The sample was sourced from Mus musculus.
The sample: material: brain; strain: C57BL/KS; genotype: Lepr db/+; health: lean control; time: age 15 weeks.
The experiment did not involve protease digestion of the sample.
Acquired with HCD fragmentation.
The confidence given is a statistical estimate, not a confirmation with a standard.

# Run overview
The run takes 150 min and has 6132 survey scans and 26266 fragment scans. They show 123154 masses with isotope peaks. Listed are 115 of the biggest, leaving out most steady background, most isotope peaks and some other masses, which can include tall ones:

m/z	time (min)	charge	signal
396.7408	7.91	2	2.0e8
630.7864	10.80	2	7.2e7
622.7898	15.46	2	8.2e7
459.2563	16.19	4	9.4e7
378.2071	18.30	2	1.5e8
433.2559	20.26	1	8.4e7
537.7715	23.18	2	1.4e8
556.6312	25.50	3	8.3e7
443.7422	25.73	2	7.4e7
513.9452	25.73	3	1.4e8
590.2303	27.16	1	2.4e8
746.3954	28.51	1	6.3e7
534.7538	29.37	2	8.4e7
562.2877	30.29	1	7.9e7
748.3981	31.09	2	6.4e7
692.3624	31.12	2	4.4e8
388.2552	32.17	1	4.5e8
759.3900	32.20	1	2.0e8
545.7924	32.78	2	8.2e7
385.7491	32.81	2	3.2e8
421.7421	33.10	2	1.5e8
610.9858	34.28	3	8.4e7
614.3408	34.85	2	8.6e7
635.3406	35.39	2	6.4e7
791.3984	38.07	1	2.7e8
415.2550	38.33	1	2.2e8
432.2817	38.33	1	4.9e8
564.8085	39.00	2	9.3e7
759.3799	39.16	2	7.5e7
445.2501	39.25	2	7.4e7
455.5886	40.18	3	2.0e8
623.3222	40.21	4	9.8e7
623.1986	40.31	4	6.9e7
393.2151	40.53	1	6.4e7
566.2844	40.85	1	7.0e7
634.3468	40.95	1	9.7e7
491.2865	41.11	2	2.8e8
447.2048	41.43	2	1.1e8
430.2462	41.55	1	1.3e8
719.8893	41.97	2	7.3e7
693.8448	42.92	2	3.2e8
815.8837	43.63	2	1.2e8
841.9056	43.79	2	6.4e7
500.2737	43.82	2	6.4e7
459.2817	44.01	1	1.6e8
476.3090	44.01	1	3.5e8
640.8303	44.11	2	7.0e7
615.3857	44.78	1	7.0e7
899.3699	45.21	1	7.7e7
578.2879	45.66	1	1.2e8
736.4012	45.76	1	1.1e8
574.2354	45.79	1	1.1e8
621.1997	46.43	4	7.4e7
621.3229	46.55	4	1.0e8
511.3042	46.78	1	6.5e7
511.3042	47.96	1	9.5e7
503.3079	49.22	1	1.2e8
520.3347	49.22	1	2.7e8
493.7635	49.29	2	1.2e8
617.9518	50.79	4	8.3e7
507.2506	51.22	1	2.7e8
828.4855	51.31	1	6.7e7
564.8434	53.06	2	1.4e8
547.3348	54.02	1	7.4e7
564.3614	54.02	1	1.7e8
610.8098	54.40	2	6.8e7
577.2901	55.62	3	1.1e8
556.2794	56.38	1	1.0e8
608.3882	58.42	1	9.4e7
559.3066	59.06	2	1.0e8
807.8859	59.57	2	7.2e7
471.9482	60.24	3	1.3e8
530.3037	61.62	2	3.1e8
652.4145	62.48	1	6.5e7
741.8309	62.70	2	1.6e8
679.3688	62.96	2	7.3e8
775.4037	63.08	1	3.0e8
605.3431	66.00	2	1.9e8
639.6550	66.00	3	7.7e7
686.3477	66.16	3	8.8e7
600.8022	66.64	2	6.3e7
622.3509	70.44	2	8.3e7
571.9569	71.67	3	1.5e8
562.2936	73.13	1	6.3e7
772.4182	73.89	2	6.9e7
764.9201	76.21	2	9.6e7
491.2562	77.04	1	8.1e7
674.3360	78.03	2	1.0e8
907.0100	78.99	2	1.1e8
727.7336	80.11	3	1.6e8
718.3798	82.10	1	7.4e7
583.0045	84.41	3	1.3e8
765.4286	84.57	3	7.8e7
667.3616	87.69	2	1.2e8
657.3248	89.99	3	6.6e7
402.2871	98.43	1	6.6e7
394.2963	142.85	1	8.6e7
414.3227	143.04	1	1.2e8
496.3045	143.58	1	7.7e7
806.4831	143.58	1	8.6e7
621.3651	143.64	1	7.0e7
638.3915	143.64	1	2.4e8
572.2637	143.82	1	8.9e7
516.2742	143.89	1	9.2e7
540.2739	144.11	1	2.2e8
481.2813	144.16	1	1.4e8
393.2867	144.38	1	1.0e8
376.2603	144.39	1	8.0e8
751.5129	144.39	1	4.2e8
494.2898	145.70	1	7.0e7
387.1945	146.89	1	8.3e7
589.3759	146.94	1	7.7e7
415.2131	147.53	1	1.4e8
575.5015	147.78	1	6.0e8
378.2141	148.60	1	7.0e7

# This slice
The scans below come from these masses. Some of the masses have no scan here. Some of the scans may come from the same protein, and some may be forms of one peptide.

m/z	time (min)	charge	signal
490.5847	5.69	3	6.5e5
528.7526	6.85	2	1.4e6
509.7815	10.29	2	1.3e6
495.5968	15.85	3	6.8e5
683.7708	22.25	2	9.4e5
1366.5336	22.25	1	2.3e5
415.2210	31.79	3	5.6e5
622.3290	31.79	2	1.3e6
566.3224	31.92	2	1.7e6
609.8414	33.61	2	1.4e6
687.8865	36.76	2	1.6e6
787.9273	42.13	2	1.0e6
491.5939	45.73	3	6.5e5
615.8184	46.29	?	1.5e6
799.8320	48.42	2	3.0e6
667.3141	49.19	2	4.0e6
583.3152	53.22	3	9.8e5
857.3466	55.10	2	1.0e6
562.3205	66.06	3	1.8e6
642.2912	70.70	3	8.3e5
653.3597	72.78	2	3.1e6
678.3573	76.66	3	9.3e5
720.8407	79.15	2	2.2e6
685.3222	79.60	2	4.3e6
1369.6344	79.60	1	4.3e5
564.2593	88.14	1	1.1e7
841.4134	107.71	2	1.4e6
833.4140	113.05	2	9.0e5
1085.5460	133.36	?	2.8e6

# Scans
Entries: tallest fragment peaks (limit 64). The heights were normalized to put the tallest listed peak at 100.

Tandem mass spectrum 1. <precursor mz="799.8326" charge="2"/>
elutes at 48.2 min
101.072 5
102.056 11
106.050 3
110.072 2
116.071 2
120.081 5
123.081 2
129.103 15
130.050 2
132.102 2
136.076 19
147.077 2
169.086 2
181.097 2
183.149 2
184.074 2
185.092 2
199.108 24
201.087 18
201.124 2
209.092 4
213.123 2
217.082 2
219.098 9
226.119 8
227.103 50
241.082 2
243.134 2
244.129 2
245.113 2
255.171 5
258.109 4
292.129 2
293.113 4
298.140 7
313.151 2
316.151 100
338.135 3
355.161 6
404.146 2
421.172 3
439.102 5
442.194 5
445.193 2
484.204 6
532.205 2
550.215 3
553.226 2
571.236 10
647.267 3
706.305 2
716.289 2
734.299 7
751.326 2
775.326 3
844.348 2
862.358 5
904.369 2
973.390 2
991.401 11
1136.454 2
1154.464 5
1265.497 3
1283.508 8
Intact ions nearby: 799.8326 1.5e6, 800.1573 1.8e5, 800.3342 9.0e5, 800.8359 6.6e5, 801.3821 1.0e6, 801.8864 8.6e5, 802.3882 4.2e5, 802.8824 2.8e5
Fragment annotation:
| m/z | ion |
|---|---|
| 101.072 | Imm-Q |
| 102.056 | Imm-E |
| 136.076 | Imm-Y |
| 185.092 | b2 |
| 199.108 | int. EP-CO |
| 201.087 | y2-H2O |
| 209.092 | int. EP-H2O |
| 219.098 | y2 |
| 226.119 | int. PQ |
| 227.103 | int. EP |
| 258.109 | int. QE |
| 292.129 | int. YQ |
| 293.113 | int. EY |
| 298.140 | y3-H2O |
| 313.151 | b3 |
| 316.151 | y3 |
| 355.161 | int. PQE |
| 421.172 | int. EYQ |
| 442.194 | b4 |
| 445.193 | y4 |
| 484.204 | int. PQEE |
| 550.215 | int. QEEY |
| 553.226 | b5-H2O |
| 571.236 | b5 |
| 647.267 | int. PQEEY |
| 706.305 | a6 |
| 716.289 | b6-H2O |
| 734.299 | b6 |
| 775.326 | int. PQEEYQ |
| 844.348 | b7-H2O |
| 862.358 | b7 |
| 973.390 | b8-H2O |
| 991.401 | b8 |
| 1136.454 | b9-H2O |
| 1154.464 | b9 |
| 1265.497 | b10-H2O |
| 1283.508 | b10 |
ID: SPQEEYQEYEPEA
Certainty: confident
Source protein: Beta-synuclein (Sncb, Q91ZZ3)

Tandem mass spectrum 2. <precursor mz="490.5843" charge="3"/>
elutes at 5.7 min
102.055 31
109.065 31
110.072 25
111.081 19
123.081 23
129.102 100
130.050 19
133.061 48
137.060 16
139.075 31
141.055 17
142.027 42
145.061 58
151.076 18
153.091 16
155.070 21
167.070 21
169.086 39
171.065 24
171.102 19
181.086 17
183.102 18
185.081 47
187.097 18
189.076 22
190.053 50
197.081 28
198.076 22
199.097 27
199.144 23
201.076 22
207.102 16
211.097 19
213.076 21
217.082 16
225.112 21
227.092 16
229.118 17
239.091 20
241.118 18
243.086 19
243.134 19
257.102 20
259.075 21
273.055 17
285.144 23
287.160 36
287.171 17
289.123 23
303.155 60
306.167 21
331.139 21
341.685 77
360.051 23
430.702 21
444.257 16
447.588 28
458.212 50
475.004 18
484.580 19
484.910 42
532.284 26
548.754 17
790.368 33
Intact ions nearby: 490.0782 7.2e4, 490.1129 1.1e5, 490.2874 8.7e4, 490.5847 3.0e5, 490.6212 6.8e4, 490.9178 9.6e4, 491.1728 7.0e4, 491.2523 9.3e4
Fragment annotation:
| m/z | ion |
|---|---|
| 102.055 | a1 |
| 110.072 | Imm-H |
| 133.061 | y1 |
| 229.118 | y2-NH3 |
| 484.580 | prec-H2O³⁺ |
| 484.910 | prec-NH3³⁺ |
| 548.754 | b9²⁺ |
ID: ERKHEEGTEKLN
Certainty: possible
Source protein: Protein EVI2A (Evi2a, P20934), if the peptide is right

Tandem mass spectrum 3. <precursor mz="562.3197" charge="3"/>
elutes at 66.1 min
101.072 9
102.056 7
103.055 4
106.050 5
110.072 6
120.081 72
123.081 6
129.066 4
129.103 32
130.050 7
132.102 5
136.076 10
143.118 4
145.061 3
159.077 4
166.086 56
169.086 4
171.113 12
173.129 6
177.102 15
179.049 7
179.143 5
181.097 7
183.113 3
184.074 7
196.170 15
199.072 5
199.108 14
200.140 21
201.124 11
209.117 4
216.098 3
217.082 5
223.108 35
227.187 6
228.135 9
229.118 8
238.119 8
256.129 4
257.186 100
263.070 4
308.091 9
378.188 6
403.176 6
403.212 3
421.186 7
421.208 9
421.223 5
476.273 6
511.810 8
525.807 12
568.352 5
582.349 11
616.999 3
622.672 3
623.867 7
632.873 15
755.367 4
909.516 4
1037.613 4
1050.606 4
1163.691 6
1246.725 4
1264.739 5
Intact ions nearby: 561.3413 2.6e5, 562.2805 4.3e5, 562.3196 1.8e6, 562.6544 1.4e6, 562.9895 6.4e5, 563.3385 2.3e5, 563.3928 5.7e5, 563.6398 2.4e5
Fragment annotation:
| m/z | ion |
|---|---|
| 120.081 | Imm-F |
| 166.086 | y1 |
| 200.140 | a2 |
| 223.108 | y2 |
| 228.135 | b2 |
| 238.119 | int. PTG-H2O |
| 256.129 | int. PTG |
| 421.208 | y4 |
| 476.273 | b8²⁺ |
| 525.807 | b9²⁺ |
| 582.349 | b10²⁺ |
| 623.867 | b11-H2O²⁺ |
| 632.873 | b11²⁺ |
| 1050.606 | b9 |
| 1163.691 | b10 |
| 1246.725 | b11-H2O |
| 1264.739 | b11 |
ID: NLKPRDLNVLTPTGF
Certainty: confident
Source protein: Putative monooxygenase p33MONOX (P33monox, Q9DBN4)

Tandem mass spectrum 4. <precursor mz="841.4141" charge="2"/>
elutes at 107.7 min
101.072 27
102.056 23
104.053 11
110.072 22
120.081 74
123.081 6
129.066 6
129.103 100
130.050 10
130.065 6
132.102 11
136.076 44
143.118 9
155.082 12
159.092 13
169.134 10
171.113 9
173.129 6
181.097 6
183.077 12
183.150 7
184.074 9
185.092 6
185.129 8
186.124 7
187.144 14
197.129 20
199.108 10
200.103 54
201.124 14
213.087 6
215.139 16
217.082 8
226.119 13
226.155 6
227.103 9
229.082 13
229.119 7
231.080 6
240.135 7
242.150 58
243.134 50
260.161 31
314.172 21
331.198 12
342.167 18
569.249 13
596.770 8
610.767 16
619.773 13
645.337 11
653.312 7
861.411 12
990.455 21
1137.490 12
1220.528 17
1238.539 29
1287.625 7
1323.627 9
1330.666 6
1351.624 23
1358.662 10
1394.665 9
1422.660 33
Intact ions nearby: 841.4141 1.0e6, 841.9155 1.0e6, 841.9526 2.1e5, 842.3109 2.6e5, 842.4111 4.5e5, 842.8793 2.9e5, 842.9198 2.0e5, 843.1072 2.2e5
Fragment annotation:
| m/z | ion |
|---|---|
| 101.072 | Imm-Q |
| 102.056 | Imm-E |
| 104.053 | Imm-M |
| 120.081 | Imm-F |
| 132.102 | y1 |
| 185.129 | int. LA |
| 187.144 | int. TL-CO |
| 197.129 | int. TL-H2O |
| 200.103 | int. AQ |
| 215.139 | int. TL |
| 217.082 | int. SE |
| 229.082 | b2 |
| 242.150 | y2-H2O |
| 243.134 | y2-NH3 |
| 260.161 | y2 |
| 314.172 | a3 |
| 331.198 | y3 |
| 342.167 | b3 |
| 569.249 | b9²⁺ |
| 610.767 | b10-H2O²⁺ |
| 619.773 | b10²⁺ |
| 645.337 | b5 |
| 861.411 | b7 |
| 990.455 | b8 |
| 1137.490 | b9 |
| 1220.528 | b10-H2O |
| 1238.539 | b10 |
| 1287.625 | b11-CH4SO |
| 1323.627 | y11-NH3 |
| 1351.624 | b11 |
| 1358.662 | b12-CH4SO |
| 1394.665 | a12 |
| 1422.660 | b12 |
ID: (+42.01)-GELFRSEEM(+15.99)TLAQL
Certainty: confident
Source protein: V-type proton ATPase 116 kDa subunit a 1 (Atp6v0a1, Q9Z1G4)

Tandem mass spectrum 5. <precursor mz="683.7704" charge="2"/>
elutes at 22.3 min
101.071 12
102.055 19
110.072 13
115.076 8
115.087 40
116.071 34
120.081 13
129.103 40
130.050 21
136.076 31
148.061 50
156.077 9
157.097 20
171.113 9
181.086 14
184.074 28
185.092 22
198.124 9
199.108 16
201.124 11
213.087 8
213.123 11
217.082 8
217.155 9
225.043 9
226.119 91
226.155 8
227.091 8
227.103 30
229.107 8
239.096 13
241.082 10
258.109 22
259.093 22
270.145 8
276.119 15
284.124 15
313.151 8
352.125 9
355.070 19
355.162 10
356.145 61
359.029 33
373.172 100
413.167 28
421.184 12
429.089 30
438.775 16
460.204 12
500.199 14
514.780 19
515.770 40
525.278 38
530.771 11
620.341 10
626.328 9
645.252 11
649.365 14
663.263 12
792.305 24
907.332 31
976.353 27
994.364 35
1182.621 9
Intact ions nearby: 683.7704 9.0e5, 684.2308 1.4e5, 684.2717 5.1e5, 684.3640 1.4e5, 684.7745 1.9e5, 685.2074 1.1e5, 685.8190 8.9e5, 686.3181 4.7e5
Fragment annotation:
| m/z | ion |
|---|---|
| 101.071 | Imm-Q |
| 102.055 | Imm-E |
| 130.050 | y1-H2O |
| 136.076 | Imm-Y |
| 148.061 | y1 |
| 157.097 | int. SP-CO |
| 185.092 | int. SP |
| 198.124 | int. PQ-CO |
| 199.108 | a2 |
| 217.082 | int. ES |
| 226.119 | int. PQ |
| 227.103 | b2 |
| 258.109 | y2-H2O |
| 259.093 | y2-NH3 |
| 276.119 | y2 |
| 284.124 | b3 |
| 313.151 | int. SPQ |
| 355.162 | y3-H2O |
| 356.145 | y3-NH3 |
| 373.172 | y3 |
| 413.167 | b4 |
| 460.204 | y4 |
| 500.199 | b5 |
| 645.252 | b6-H2O |
| 663.263 | b6 |
| 792.305 | b7 |
| 907.332 | b8 |
| 976.353 | b9-H2O |
| 994.364 | b9 |
ID: PEGESYEDSPQE
Certainty: confident
Source protein: Beta-synuclein (Sncb, Q91ZZ3)

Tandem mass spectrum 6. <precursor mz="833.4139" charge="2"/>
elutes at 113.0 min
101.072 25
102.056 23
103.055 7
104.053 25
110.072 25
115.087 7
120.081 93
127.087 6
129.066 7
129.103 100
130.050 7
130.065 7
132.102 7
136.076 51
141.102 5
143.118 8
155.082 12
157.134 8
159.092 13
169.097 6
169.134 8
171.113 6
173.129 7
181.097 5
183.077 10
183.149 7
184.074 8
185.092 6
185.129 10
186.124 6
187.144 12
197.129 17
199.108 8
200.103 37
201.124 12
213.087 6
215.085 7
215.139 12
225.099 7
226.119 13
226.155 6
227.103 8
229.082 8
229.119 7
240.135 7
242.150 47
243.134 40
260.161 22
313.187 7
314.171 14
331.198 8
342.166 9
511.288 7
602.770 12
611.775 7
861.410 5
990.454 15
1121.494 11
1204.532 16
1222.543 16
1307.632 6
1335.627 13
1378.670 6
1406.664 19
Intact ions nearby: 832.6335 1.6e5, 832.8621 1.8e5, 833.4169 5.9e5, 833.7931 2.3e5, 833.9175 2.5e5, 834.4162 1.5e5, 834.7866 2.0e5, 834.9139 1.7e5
Relative to scan 4, this peptide measures about 16.00 Da lighter. The peaks in common include that scan's b2, b3, b7, b8, y1, y2 and y3. Shifted by that mass, divided by the ion's charge: that scan's b9 to 1121.494, b10 to 1222.543, b10²⁺ to 611.775, b11 to 1335.627, b12 to 1406.664.
Fragment annotation:
| m/z | ion |
|---|---|
| 101.072 | Imm-Q |
| 102.056 | Imm-E |
| 104.053 | Imm-M |
| 120.081 | Imm-F |
| 132.102 | y1 |
| 229.082 | b2 |
| 242.150 | y2-H2O |
| 243.134 | y2-NH3 |
| 260.161 | y2 |
| 313.187 | y3-H2O |
| 314.171 | a3 |
| 331.198 | y3 |
| 342.166 | b3 |
| 602.770 | b10-H2O²⁺ |
| 611.775 | b10²⁺ |
| 861.410 | b7 |
| 990.454 | b8 |
| 1121.494 | b9 |
| 1204.532 | b10-H2O |
| 1222.543 | b10 |
| 1307.632 | y11-NH3 |
| 1335.627 | b11 |
| 1378.670 | a12 |
| 1406.664 | b12 |
ID: (+42.01)-GELFRSEEMTLAQL
Certainty: confident
Source protein: V-type proton ATPase 116 kDa subunit a 1 (Atp6v0a1, Q9Z1G4)

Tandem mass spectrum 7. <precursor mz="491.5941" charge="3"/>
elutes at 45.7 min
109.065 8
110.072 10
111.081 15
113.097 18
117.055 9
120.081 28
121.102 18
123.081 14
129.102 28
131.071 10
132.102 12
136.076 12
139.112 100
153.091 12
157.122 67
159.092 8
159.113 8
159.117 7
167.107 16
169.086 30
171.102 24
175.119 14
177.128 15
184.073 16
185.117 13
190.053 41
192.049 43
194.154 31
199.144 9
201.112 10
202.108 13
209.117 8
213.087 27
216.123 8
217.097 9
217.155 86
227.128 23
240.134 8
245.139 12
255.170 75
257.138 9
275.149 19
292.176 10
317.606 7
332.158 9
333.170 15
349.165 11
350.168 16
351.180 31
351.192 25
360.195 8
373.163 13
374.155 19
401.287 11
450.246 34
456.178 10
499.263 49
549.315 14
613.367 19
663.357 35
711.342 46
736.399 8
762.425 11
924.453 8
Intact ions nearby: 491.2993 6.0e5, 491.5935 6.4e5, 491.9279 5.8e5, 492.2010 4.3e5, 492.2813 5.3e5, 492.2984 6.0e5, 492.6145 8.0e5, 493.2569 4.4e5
Fragment annotation:
| m/z | ion |
|---|---|
| 120.081 | Imm-F |
| 175.119 | y1 |
| 450.246 | y3 |
| 499.263 | b4 |
| 549.315 | y4 |
| 663.357 | y5 |
| 711.342 | b6 |
| 762.425 | y6 |
| 924.453 | b8 |
ID: RDLNPDVNVFQR
Certainty: confident
Source protein: V-type proton ATPase 116 kDa subunit a 1 (Atp6v0a1, Q9Z1G4)

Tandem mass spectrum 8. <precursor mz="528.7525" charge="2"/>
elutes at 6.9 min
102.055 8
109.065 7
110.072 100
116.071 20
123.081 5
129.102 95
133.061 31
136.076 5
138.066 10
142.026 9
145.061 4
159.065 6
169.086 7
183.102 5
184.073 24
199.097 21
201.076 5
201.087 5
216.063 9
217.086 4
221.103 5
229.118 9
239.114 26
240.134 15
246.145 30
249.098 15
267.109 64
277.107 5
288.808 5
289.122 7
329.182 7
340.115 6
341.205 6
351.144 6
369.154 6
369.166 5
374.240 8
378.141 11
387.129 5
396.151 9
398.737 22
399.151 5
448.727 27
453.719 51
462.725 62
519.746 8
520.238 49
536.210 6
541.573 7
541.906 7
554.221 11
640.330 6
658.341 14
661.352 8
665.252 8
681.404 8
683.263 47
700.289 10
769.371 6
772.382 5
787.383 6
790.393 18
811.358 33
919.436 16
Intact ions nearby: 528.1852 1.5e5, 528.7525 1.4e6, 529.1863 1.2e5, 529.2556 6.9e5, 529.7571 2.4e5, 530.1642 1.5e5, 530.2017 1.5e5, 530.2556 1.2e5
Fragment annotation:
| m/z | ion |
|---|---|
| 102.055 | Imm-E |
| 110.072 | Imm-H |
| 133.061 | y1 |
| 229.118 | y2-NH3 |
| 239.114 | a2 |
| 246.145 | y2 |
| 249.098 | b2-H2O |
| 267.109 | b2 |
| 374.240 | y3 |
| 378.141 | b3-H2O |
| 396.151 | b3 |
| 453.719 | b8-H2O²⁺ |
| 462.725 | b8²⁺ |
| 519.746 | prec-H2O²⁺ |
| 520.238 | prec-NH3²⁺ |
| 536.210 | b5-H2O |
| 554.221 | b5 |
| 661.352 | y6 |
| 665.252 | b6-H2O |
| 683.263 | b6 |
| 772.382 | y7-H2O |
| 790.393 | y7 |
| 811.358 | b7 |
| 919.436 | y8 |
ID: HEEGTEKLN
Certainty: confident
Source protein: Protein EVI2A (Evi2a, P20934)

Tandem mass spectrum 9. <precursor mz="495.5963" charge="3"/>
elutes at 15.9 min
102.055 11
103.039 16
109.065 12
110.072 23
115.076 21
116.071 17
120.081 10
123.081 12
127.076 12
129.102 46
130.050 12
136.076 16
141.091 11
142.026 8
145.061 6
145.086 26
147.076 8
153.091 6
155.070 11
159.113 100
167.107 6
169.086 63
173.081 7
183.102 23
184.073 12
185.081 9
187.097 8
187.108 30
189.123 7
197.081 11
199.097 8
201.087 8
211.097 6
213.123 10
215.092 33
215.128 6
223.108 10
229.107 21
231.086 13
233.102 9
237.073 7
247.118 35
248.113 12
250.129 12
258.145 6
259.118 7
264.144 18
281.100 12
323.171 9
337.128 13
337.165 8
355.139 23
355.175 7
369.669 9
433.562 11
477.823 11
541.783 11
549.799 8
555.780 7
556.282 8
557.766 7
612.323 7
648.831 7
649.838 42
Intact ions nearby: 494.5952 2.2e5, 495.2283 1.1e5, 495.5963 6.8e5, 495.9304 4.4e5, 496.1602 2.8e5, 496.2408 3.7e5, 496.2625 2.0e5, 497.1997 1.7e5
Fragment annotation:
| m/z | ion |
|---|---|
| 102.055 | Imm-E |
| 110.072 | Imm-H |
| 159.113 | a2 |
| 187.108 | b2 |
| 189.123 | y2 |
| 258.145 | b3 |
| 433.562 | y12³⁺ |
| 549.799 | y10²⁺ |
| 648.831 | b12²⁺ |
| 649.838 | y12²⁺ |
ID: SVAEKTKEQASHLG
Certainty: probable
Source protein: Beta-synuclein (Sncb, Q91ZZ3)

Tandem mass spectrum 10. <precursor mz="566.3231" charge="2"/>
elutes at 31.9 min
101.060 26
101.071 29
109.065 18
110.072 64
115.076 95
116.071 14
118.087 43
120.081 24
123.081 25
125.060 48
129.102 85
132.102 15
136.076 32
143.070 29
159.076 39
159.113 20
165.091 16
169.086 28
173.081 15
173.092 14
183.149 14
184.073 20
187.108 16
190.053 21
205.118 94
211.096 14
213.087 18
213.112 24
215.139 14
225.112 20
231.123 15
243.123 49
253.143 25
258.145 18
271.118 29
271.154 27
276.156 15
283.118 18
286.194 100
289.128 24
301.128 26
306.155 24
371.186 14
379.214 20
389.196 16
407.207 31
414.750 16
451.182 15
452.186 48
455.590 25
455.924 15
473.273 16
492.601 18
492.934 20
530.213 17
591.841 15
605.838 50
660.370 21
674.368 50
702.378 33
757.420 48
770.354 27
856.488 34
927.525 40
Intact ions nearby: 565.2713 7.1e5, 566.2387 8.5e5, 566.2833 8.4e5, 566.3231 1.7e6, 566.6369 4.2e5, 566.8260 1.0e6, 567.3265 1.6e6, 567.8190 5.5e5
Fragment annotation:
| m/z | ion |
|---|---|
| 101.071 | Imm-Q |
| 118.087 | y1 |
| 187.108 | y2-H2O |
| 205.118 | y2 |
| 258.145 | y3-H2O |
| 276.156 | y3 |
| 379.214 | b8²⁺ |
| 473.273 | b5 |
| 757.420 | b8 |
| 856.488 | b9 |
| 927.525 | b10 |
ID: KTSGVVQGVASV
Certainty: probable
Source protein: Beta-synuclein (Sncb, Q91ZZ3)

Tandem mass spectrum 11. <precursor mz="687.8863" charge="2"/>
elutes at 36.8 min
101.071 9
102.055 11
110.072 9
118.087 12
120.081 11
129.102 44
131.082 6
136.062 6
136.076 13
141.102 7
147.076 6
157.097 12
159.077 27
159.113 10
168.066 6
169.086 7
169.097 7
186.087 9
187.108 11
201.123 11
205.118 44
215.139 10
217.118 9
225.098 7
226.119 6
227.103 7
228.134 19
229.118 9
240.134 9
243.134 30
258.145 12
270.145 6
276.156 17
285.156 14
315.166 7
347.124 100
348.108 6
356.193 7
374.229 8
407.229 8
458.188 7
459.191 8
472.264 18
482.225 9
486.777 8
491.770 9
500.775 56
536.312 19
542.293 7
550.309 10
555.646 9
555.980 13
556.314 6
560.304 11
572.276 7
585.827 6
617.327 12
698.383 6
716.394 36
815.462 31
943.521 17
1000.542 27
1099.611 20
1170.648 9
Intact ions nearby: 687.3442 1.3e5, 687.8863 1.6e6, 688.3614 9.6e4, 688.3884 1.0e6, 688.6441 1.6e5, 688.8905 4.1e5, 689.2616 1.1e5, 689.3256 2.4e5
Compared with scan 10, this peptide measures about 243.13 Da heavier. Recurring here: scan 10's y1, y2 and y3. Moved by the same mass, divided by the ion's charge: scan 10's b5 to 716.394 (b8 here), b8 to 1000.542 (b11 here), b8²⁺ to 500.775 (b11²⁺ here), b9 to 1099.611 (b12 here), b10 to 1170.648 (b13 here).
Fragment annotation:
| m/z | ion |
|---|---|
| 101.071 | Imm-Q |
| 118.087 | y1 |
| 129.102 | a2 |
| 131.082 | int. AS-CO |
| 157.097 | b2 |
| 159.077 | int. AS |
| 186.087 | int. QG |
| 187.108 | y2-H2O |
| 205.118 | y2 |
| 226.119 | b3-H2O |
| 228.134 | int. VQ |
| 258.145 | y3-H2O |
| 276.156 | y3 |
| 285.156 | int. VQG |
| 315.166 | int. GVAS |
| 356.193 | int. QGVA |
| 472.264 | b10²⁺ |
| 491.770 | b11-H2O²⁺ |
| 500.775 | b11²⁺ |
| 542.293 | b6-H2O |
| 550.309 | b12²⁺ |
| 560.304 | b6 |
| 585.827 | b13²⁺ |
| 617.327 | b7 |
| 698.383 | b8-H2O |
| 716.394 | b8 |
| 815.462 | b9 |
| 943.521 | b10 |
| 1000.542 | b11 |
| 1099.611 | b12 |
| 1170.648 | b13 |
ID: VGSKTSGVVQGVASV
Certainty: confident
Source protein: Beta-synuclein (Sncb, Q91ZZ3)

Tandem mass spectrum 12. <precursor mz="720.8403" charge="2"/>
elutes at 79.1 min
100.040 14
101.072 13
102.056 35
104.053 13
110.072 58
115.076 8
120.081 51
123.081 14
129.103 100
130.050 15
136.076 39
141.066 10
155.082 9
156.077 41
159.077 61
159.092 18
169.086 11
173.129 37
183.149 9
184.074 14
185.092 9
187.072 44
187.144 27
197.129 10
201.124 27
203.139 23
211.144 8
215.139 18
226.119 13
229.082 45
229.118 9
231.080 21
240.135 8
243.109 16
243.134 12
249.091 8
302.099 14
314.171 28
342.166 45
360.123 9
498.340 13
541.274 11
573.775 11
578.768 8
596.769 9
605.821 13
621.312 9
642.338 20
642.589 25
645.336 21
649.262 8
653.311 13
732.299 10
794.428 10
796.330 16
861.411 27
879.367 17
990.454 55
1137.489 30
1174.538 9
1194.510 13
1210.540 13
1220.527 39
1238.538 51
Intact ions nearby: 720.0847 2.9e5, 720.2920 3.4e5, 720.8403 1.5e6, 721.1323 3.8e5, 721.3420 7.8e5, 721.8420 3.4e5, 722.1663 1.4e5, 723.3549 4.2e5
Against scan 4, the neutral mass is about 241.15 Da lighter. Shared peaks include scan 4's b2, b3, b5, b7, b8, b9 and b10.
Fragment annotation:
| m/z | ion |
|---|---|
| 100.040 | b1 |
| 102.056 | Imm-E |
| 104.053 | Imm-M |
| 120.081 | Imm-F |
| 203.139 | y2 |
| 229.082 | b2 |
| 314.171 | a3 |
| 342.166 | b3 |
| 645.336 | b5 |
| 861.411 | b7 |
| 990.454 | b8 |
| 1137.489 | b9 |
| 1174.538 | b10-CH4SO |
| 1210.540 | a10 |
| 1220.527 | b10-H2O |
| 1238.538 | b10 |
ID: (+42.01)-GELFRSEEM(+15.99)TLA
Certainty: confident
Source protein: V-type proton ATPase 116 kDa subunit a 1 (Atp6v0a1, Q9Z1G4)

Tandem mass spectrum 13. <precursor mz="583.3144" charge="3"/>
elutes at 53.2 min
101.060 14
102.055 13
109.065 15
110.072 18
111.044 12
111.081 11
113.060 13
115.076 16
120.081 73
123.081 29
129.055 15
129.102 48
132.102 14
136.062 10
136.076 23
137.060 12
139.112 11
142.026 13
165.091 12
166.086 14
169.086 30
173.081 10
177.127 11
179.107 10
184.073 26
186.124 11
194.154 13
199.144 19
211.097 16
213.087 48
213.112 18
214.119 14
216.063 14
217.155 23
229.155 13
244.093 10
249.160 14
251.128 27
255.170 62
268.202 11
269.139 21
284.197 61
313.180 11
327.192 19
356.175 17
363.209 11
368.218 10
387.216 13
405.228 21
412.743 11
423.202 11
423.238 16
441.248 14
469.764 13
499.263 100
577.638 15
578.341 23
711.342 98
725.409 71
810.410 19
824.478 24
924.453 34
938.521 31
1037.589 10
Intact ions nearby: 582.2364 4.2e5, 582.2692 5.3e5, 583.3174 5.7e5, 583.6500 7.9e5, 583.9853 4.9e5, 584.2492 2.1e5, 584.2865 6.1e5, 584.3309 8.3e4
Compared with scan 7, this peptide measures about 275.16 Da heavier. Recurring here: that scan's b4, b6 and b8. Moved by the same mass: that scan's y3 to 725.409 (y5 here), y4 to 824.478 (y6 here), y5 to 938.521 (y7 here), y6 to 1037.589 (y8 here).
Fragment annotation:
| m/z | ion |
|---|---|
| 120.081 | Imm-F |
| 166.086 | y1 |
| 356.175 | b6²⁺ |
| 363.209 | y5²⁺ |
| 412.743 | y6²⁺ |
| 469.764 | y7²⁺ |
| 499.263 | b4 |
| 577.638 | prec-NH3³⁺ |
| 578.341 | y4 |
| 711.342 | b6 |
| 725.409 | y5 |
| 810.410 | b7 |
| 824.478 | y6 |
| 924.453 | b8 |
| 938.521 | y7 |
| 1037.589 | y8 |
ID: RDLNPDVNVFQRKF
Certainty: confident
Source protein: V-type proton ATPase 116 kDa subunit a 1 (Atp6v0a1, Q9Z1G4)

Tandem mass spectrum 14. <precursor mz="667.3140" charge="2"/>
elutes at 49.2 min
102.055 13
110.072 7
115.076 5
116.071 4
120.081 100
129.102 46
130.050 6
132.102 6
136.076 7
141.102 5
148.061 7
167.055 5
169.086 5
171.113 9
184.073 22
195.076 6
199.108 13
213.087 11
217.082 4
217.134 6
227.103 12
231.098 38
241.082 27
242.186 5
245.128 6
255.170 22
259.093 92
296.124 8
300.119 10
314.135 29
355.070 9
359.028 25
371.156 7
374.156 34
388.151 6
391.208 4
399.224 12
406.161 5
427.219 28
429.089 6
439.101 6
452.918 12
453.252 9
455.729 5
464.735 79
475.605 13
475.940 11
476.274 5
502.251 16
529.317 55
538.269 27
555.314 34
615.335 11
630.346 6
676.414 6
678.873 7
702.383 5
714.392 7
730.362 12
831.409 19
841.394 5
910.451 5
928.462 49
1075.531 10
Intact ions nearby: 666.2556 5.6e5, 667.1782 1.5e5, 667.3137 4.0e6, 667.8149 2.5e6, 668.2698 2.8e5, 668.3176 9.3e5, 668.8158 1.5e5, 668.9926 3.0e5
Fragment annotation:
| m/z | ion |
|---|---|
| 102.055 | a1 |
| 120.081 | Imm-F |
| 130.050 | y1-H2O |
| 148.061 | y1 |
| 171.113 | int. PT-CO |
| 199.108 | int. PT |
| 217.082 | int. TD |
| 217.134 | int. FP-CO |
| 227.103 | int. PE |
| 231.098 | a2 |
| 241.082 | b2-H2O |
| 242.186 | int. LK |
| 245.128 | int. FP |
| 259.093 | b2 |
| 296.124 | int. PTD-H2O |
| 314.135 | int. PTD |
| 374.156 | y3 |
| 388.151 | b3-H2O |
| 406.161 | b3 |
| 427.219 | int. PTDL |
| 455.729 | y8-H2O²⁺ |
| 464.735 | y8²⁺ |
| 502.251 | y4 |
| 538.269 | y9²⁺ |
| 555.314 | int. PTDLK |
| 615.335 | y5 |
| 730.362 | y6 |
| 831.409 | y7 |
| 910.451 | y8-H2O |
| 928.462 | y8 |
| 1075.531 | y9 |
ID: EEFPTDLKPEE
Certainty: confident
Source protein: Beta-synuclein (Sncb, Q91ZZ3)

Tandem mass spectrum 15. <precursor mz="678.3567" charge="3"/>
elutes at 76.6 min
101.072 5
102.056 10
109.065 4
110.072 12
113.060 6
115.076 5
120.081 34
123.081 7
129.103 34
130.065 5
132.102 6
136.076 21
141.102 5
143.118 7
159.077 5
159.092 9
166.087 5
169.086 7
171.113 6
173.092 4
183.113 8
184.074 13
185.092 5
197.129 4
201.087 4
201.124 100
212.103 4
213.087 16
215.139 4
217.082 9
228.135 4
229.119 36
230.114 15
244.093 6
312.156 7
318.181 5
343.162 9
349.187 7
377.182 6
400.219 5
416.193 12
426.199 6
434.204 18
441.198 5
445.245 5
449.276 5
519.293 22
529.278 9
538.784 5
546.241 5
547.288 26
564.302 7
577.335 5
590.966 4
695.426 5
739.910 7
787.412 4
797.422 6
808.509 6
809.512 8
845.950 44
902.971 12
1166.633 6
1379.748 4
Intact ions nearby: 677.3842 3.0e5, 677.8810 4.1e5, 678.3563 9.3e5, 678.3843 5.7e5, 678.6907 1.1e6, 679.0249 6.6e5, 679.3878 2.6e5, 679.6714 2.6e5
Fragment annotation:
| m/z | ion |
|---|---|
| 101.072 | Imm-Q |
| 102.056 | Imm-E |
| 120.081 | Imm-F |
| 201.124 | a2 |
| 229.119 | b2 |
| 312.156 | int. PDV |
| 343.162 | b3 |
| 426.199 | int. NPDV |
| 564.302 | y14³⁺ |
| 739.910 | y12²⁺ |
| 787.412 | b13²⁺ |
| 797.422 | y13²⁺ |
| 845.950 | y14²⁺ |
| 902.971 | y15²⁺ |
| 1166.633 | y9 |
| 1379.748 | y11 |
ID: DLNPDVNVFQRKFVNEV
Certainty: probable
Source protein: V-type proton ATPase 116 kDa subunit a 1 (Atp6v0a1, Q9Z1G4)

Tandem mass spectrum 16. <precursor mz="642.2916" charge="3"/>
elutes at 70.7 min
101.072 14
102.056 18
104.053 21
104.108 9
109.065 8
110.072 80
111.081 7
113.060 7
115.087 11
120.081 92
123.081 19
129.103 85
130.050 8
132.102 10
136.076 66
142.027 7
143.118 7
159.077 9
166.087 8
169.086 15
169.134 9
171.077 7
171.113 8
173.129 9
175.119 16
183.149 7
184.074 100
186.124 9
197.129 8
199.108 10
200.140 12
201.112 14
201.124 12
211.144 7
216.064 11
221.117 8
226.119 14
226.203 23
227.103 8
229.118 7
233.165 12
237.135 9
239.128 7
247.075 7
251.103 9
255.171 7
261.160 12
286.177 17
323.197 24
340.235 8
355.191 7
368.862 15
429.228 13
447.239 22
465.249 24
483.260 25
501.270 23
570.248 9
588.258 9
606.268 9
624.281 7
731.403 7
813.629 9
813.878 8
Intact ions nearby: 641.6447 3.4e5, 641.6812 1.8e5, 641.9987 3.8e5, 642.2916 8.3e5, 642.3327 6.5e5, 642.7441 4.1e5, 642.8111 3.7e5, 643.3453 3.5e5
Fragment annotation: none made
ID: not identified

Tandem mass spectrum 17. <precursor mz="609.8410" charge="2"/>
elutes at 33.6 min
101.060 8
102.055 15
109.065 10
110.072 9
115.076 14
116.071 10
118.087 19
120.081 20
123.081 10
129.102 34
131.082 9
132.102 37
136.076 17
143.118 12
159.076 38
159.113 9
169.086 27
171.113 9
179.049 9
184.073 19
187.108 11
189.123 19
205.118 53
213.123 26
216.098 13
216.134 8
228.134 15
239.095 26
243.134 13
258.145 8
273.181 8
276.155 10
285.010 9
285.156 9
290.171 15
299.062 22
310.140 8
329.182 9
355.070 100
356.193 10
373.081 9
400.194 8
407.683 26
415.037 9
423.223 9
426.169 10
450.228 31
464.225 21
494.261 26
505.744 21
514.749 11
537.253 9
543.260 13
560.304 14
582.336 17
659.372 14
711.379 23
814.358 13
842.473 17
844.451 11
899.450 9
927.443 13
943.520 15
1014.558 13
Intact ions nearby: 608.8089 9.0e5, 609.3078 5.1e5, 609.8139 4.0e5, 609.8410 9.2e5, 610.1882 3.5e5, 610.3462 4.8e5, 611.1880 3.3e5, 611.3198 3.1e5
Relative to scan 10, the neutral mass is about 87.04 Da heavier. Shared peaks include scan 10's y1, y2 and y3. Shifted by that mass: that scan's b5 to 560.304 (b6 here), b8 to 844.451 (b9 here), b9 to 943.520 (b10 here), b10 to 1014.558 (b11 here).
Fragment annotation:
| m/z | ion |
|---|---|
| 118.087 | y1 |
| 187.108 | y2-H2O |
| 205.118 | y2 |
| 216.134 | b2 |
| 258.145 | y3-H2O |
| 276.155 | y3 |
| 560.304 | b6 |
| 659.372 | b7 |
| 844.451 | b9 |
| 943.520 | b10 |
| 1014.558 | b11 |
ID: SKTSGVVQGVASV
Certainty: confident
Source protein: Beta-synuclein (Sncb, Q91ZZ3)

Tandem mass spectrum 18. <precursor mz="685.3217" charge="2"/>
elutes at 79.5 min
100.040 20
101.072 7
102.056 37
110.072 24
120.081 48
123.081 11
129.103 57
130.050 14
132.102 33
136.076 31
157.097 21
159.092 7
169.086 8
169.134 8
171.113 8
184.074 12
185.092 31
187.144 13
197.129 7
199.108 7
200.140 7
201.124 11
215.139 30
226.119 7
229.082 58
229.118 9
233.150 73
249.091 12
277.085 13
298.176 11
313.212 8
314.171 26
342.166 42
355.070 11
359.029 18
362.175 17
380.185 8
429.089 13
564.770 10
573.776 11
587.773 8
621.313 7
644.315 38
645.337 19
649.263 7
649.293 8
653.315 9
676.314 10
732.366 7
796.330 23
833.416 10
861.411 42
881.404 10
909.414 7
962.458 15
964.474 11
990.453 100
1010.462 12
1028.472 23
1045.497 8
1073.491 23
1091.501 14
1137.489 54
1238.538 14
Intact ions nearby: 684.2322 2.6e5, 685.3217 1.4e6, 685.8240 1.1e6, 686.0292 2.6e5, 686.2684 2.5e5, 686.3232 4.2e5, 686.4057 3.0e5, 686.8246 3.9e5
Compared with scan 12, this peptide measures about 71.04 Da lighter. Shared peaks include that scan's b1, b2, b3, b5, b7, b8, b9 and b10. Moved by the same mass: that scan's y2 to 132.102 (y1 here).
Fragment annotation:
| m/z | ion |
|---|---|
| 100.040 | b1 |
| 102.056 | Imm-E |
| 120.081 | Imm-F |
| 132.102 | y1 |
| 215.139 | y2-H2O |
| 229.082 | b2 |
| 233.150 | y2 |
| 249.091 | int. M(+15.99)T |
| 277.085 | int. EM(+15.99) |
| 314.171 | a3 |
| 342.166 | b3 |
| 362.175 | y3-H2O |
| 380.185 | y3 |
| 645.337 | b5 |
| 676.314 | prec-H2O²⁺ |
| 732.366 | b6 |
| 833.416 | a7 |
| 861.411 | b7 |
| 881.404 | y7 |
| 962.458 | a8 |
| 964.474 | y8-CH4SO |
| 990.453 | b8 |
| 1010.462 | y8-H2O |
| 1028.472 | y8 |
| 1073.491 | b9-CH4SO |
| 1137.489 | b9 |
| 1238.538 | b10 |
ID: (+42.01)-GELFRSEEM(+15.99)TL
Certainty: confident
Source protein: V-type proton ATPase 116 kDa subunit a 1 (Atp6v0a1, Q9Z1G4)

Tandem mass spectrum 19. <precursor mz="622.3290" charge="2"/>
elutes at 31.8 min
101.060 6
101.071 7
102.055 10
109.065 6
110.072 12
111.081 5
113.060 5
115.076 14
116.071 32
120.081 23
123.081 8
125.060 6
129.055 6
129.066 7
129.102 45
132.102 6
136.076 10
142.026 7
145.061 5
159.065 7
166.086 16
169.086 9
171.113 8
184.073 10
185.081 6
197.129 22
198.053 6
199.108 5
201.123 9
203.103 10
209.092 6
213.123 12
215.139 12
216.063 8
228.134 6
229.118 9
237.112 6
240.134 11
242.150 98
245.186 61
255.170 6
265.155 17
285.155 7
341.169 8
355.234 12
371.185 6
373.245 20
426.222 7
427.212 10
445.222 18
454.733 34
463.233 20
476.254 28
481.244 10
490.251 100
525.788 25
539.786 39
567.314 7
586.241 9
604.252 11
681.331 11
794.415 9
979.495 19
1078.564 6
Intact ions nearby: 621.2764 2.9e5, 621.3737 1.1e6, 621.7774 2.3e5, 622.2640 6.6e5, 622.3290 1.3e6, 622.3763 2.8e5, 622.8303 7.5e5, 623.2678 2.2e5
Fragment annotation:
| m/z | ion |
|---|---|
| 101.071 | Imm-Q |
| 102.055 | Imm-E |
| 110.072 | Imm-H |
| 120.081 | Imm-F |
| 166.086 | y1 |
| 228.134 | int. LGG |
| 240.134 | b2-H2O |
| 265.155 | y2 |
| 285.155 | int. GGAV |
| 341.169 | b6²⁺ |
| 426.222 | b8²⁺ |
| 454.733 | b9²⁺ |
| 481.244 | b10-H2O²⁺ |
| 490.251 | b10²⁺ |
| 539.786 | b11²⁺ |
| 681.331 | b6 |
| 794.415 | b7 |
| 979.495 | b10 |
| 1078.564 | b11 |
ID: KEQASHLGGAVF
Certainty: confident
Source protein: Beta-synuclein (Sncb, Q91ZZ3)

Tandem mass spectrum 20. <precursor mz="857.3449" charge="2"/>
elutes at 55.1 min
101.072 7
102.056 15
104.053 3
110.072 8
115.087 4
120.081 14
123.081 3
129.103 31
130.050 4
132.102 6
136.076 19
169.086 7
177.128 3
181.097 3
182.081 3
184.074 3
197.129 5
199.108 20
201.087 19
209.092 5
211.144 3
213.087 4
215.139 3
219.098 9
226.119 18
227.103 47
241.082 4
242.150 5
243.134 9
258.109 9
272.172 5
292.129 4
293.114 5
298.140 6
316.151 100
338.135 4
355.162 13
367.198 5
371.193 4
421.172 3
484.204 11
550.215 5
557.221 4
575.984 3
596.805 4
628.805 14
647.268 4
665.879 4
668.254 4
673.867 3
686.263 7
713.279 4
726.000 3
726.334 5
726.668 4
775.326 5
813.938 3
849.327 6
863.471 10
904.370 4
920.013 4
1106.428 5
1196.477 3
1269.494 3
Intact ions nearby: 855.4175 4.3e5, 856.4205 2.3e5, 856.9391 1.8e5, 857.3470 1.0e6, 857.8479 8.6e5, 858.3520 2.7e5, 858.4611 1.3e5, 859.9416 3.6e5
Relative to scan 1, the neutral mass is about 115.02 Da heavier. Recurring here: scan 1's y2 and y3. Moved by the same mass: scan 1's b4 to 557.221 (b5 here), b5 to 686.263 (b6 here), b6 to 849.327 (b7 here), b8 to 1106.428 (b9 here), b9 to 1269.494 (b10 here).
Fragment annotation:
| m/z | ion |
|---|---|
| 101.072 | Imm-Q |
| 102.056 | Imm-E |
| 136.076 | Imm-Y |
| 201.087 | y2-H2O |
| 219.098 | y2 |
| 298.140 | y3-H2O |
| 316.151 | y3 |
| 355.162 | int. PQE |
| 421.172 | int. EYQ |
| 484.204 | int. PQEE |
| 550.215 | int. QEEY |
| 557.221 | b5 |
| 647.268 | int. PQEEY |
| 668.254 | b6-H2O |
| 686.263 | b6 |
| 775.326 | int. PQEEYQ |
| 849.327 | b7 |
| 1106.428 | b9 |
| 1269.494 | b10 |
ID: DSPQEEYQEYEPEA
Certainty: confident
Source protein: Beta-synuclein (Sncb, Q91ZZ3)

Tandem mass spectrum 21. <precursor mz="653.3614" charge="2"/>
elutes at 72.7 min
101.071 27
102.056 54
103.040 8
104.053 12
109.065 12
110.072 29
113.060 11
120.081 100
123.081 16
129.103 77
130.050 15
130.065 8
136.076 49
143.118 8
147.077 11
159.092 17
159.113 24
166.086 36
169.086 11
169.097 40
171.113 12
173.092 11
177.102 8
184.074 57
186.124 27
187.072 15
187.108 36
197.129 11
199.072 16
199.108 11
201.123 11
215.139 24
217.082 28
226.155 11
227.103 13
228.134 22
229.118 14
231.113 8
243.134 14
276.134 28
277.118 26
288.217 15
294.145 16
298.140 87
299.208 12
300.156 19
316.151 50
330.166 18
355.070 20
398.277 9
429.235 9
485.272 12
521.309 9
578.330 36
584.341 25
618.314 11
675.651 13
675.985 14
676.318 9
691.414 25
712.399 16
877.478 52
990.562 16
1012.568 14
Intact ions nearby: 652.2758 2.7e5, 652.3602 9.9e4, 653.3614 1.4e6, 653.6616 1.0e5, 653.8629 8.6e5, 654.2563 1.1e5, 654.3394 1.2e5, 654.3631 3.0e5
Fragment annotation:
| m/z | ion |
|---|---|
| 101.071 | Imm-Q |
| 102.056 | Imm-E |
| 120.081 | Imm-F |
| 159.113 | a2 |
| 166.086 | y1 |
| 169.097 | b2-H2O |
| 187.108 | b2 |
| 276.134 | y2-H2O |
| 277.118 | y2-NH3 |
| 294.145 | y2 |
| 298.140 | b3-H2O |
| 299.208 | int. LGK |
| 300.156 | int. ELG |
| 316.151 | b3 |
| 330.166 | int. SEL |
| 398.277 | int. LGKV |
| 429.235 | b4 |
| 521.309 | y4 |
| 578.330 | y5 |
| 691.414 | y6 |
| 877.478 | y8 |
| 990.562 | y9 |
| 1012.568 | b10 |
ID: VSELGELGKVQF
Certainty: confident
Source protein: V-type proton ATPase 116 kDa subunit a 1 (Atp6v0a1, Q9Z1G4)

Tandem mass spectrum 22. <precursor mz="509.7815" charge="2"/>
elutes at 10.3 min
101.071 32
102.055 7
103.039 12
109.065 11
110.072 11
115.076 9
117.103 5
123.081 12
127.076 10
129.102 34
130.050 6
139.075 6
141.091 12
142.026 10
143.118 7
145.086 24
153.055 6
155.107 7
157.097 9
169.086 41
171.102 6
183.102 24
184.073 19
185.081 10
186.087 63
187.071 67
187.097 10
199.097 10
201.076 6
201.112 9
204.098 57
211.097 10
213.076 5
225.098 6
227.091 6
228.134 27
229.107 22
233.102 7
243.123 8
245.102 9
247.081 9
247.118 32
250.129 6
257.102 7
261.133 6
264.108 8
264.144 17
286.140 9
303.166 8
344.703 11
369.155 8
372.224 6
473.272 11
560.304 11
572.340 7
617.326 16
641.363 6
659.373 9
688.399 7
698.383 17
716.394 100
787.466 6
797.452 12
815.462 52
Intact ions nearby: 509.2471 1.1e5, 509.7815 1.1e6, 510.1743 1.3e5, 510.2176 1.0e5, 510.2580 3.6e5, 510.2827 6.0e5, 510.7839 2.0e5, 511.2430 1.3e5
Against scan 11, this peptide measures about 356.21 Da lighter. Shared peaks include scan 11's b2, b6, b7, b8 and b9.
Fragment annotation:
| m/z | ion |
|---|---|
| 101.071 | Imm-Q |
| 129.102 | a2 |
| 157.097 | b2 |
| 186.087 | y2-H2O |
| 187.071 | y2-NH3 |
| 204.098 | y2 |
| 228.134 | b5-H2O²⁺ |
| 286.140 | y3-NH3 |
| 303.166 | y3 |
| 372.224 | b4 |
| 473.272 | b5 |
| 560.304 | b6 |
| 617.326 | b7 |
| 688.399 | a8 |
| 698.383 | b8-H2O |
| 716.394 | b8 |
| 787.466 | a9 |
| 797.452 | b9-H2O |
| 815.462 | b9 |
ID: VGSKTSGVVQG
Certainty: confident
Source protein: Beta-synuclein (Sncb, Q91ZZ3)

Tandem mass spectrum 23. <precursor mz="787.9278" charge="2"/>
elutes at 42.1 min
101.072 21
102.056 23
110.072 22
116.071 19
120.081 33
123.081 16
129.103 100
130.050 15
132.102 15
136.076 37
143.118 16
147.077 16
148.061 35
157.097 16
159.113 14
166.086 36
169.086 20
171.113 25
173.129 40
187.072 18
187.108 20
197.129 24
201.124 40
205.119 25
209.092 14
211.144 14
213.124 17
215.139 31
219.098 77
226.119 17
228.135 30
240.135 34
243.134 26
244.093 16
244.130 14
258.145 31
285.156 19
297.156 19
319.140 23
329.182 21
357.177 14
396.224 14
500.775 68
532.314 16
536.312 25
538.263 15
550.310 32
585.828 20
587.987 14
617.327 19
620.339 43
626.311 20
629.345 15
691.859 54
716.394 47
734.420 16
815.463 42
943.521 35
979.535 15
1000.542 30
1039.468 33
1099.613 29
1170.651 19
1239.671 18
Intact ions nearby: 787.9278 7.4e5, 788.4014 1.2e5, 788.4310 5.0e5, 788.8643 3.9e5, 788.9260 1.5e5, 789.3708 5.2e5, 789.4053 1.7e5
Relative to scan 11, this peptide measures about 200.08 Da heavier. The peaks in common include that scan's b9, b10, b11, b11²⁺, b12, b12²⁺, b13 and b13²⁺.
Fragment annotation:
| m/z | ion |
|---|---|
| 101.072 | Imm-Q |
| 102.056 | Imm-E |
| 129.103 | a2 |
| 130.050 | y1-H2O |
| 143.118 | int. VA-CO |
| 148.061 | y1 |
| 157.097 | b2 |
| 159.113 | int. SV-CO |
| 171.113 | int. VA |
| 187.108 | int. SV |
| 219.098 | y2 |
| 226.119 | b3-H2O |
| 228.135 | int. VQ |
| 240.135 | int. VAS-H2O |
| 244.130 | b3 |
| 258.145 | int. VAS |
| 285.156 | int. VQG |
| 329.182 | int. ASVA |
| 500.775 | b11²⁺ |
| 550.310 | b12²⁺ |
| 585.828 | b13²⁺ |
| 617.327 | b7 |
| 620.339 | b14-H2O²⁺ |
| 629.345 | b14²⁺ |
| 716.394 | b8 |
| 815.463 | b9 |
| 943.521 | b10 |
| 1000.542 | b11 |
| 1099.613 | b12 |
| 1170.651 | b13 |
| 1239.671 | b14-H2O |
ID: VGSKTSGVVQGVASVAE
Certainty: confident
Source protein: Beta-synuclein (Sncb, Q91ZZ3)

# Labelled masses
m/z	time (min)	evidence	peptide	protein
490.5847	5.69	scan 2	ERKHEEGTEKLN (uncertain)	Evi2a, if the peptide is right
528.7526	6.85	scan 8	HEEGTEKLN	Evi2a
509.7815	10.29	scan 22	VGSKTSGVVQG	Sncb
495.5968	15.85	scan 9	SVAEKTKEQASHLG	Sncb
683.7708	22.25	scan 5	PEGESYEDSPQE	Sncb
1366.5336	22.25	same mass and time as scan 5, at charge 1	PEGESYEDSPQE	Sncb
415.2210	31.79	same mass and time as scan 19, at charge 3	KEQASHLGGAVF	Sncb
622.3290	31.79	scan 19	KEQASHLGGAVF	Sncb
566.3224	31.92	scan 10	KTSGVVQGVASV	Sncb
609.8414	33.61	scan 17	SKTSGVVQGVASV	Sncb
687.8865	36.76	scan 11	VGSKTSGVVQGVASV	Sncb
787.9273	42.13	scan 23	VGSKTSGVVQGVASVAE	Sncb
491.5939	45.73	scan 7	RDLNPDVNVFQR	Atp6v0a1
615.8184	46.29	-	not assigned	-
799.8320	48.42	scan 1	SPQEEYQEYEPEA	Sncb
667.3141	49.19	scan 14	EEFPTDLKPEE	Sncb
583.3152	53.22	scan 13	RDLNPDVNVFQRKF	Atp6v0a1
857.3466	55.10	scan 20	DSPQEEYQEYEPEA	Sncb
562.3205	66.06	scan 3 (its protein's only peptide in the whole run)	NLKPRDLNVLTPTGF	P33monox (rests on one peptide)
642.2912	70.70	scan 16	not assigned	-
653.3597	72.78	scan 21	VSELGELGKVQF	Atp6v0a1
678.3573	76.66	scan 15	DLNPDVNVFQRKFVNEV	Atp6v0a1
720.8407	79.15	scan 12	(+42.01)-GELFRSEEM(+15.99)TLA	Atp6v0a1
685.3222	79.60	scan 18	(+42.01)-GELFRSEEM(+15.99)TL	Atp6v0a1
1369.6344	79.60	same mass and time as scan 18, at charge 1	(+42.01)-GELFRSEEM(+15.99)TL	Atp6v0a1
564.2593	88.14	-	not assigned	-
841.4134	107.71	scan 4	(+42.01)-GELFRSEEM(+15.99)TLAQL	Atp6v0a1
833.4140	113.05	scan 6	(+42.01)-GELFRSEEMTLAQL	Atp6v0a1
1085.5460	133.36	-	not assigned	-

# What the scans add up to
- Scans 1, 5, 9, 10, 11, 14, 17, 19, 20, 22 and 23: 11 peptides of Beta-synuclein (Sncb, Q91ZZ3). These scans cover residues 40-70, 86-96 and 113-133 of its 133 residues.
- Scans 4, 6, 7, 12, 13, 15, 18 and 21: 7 peptides of V-type proton ATPase 116 kDa subunit a 1 (Atp6v0a1, Q9Z1G4). These scans cover residues 2-15 and 26-55 of its 839 residues.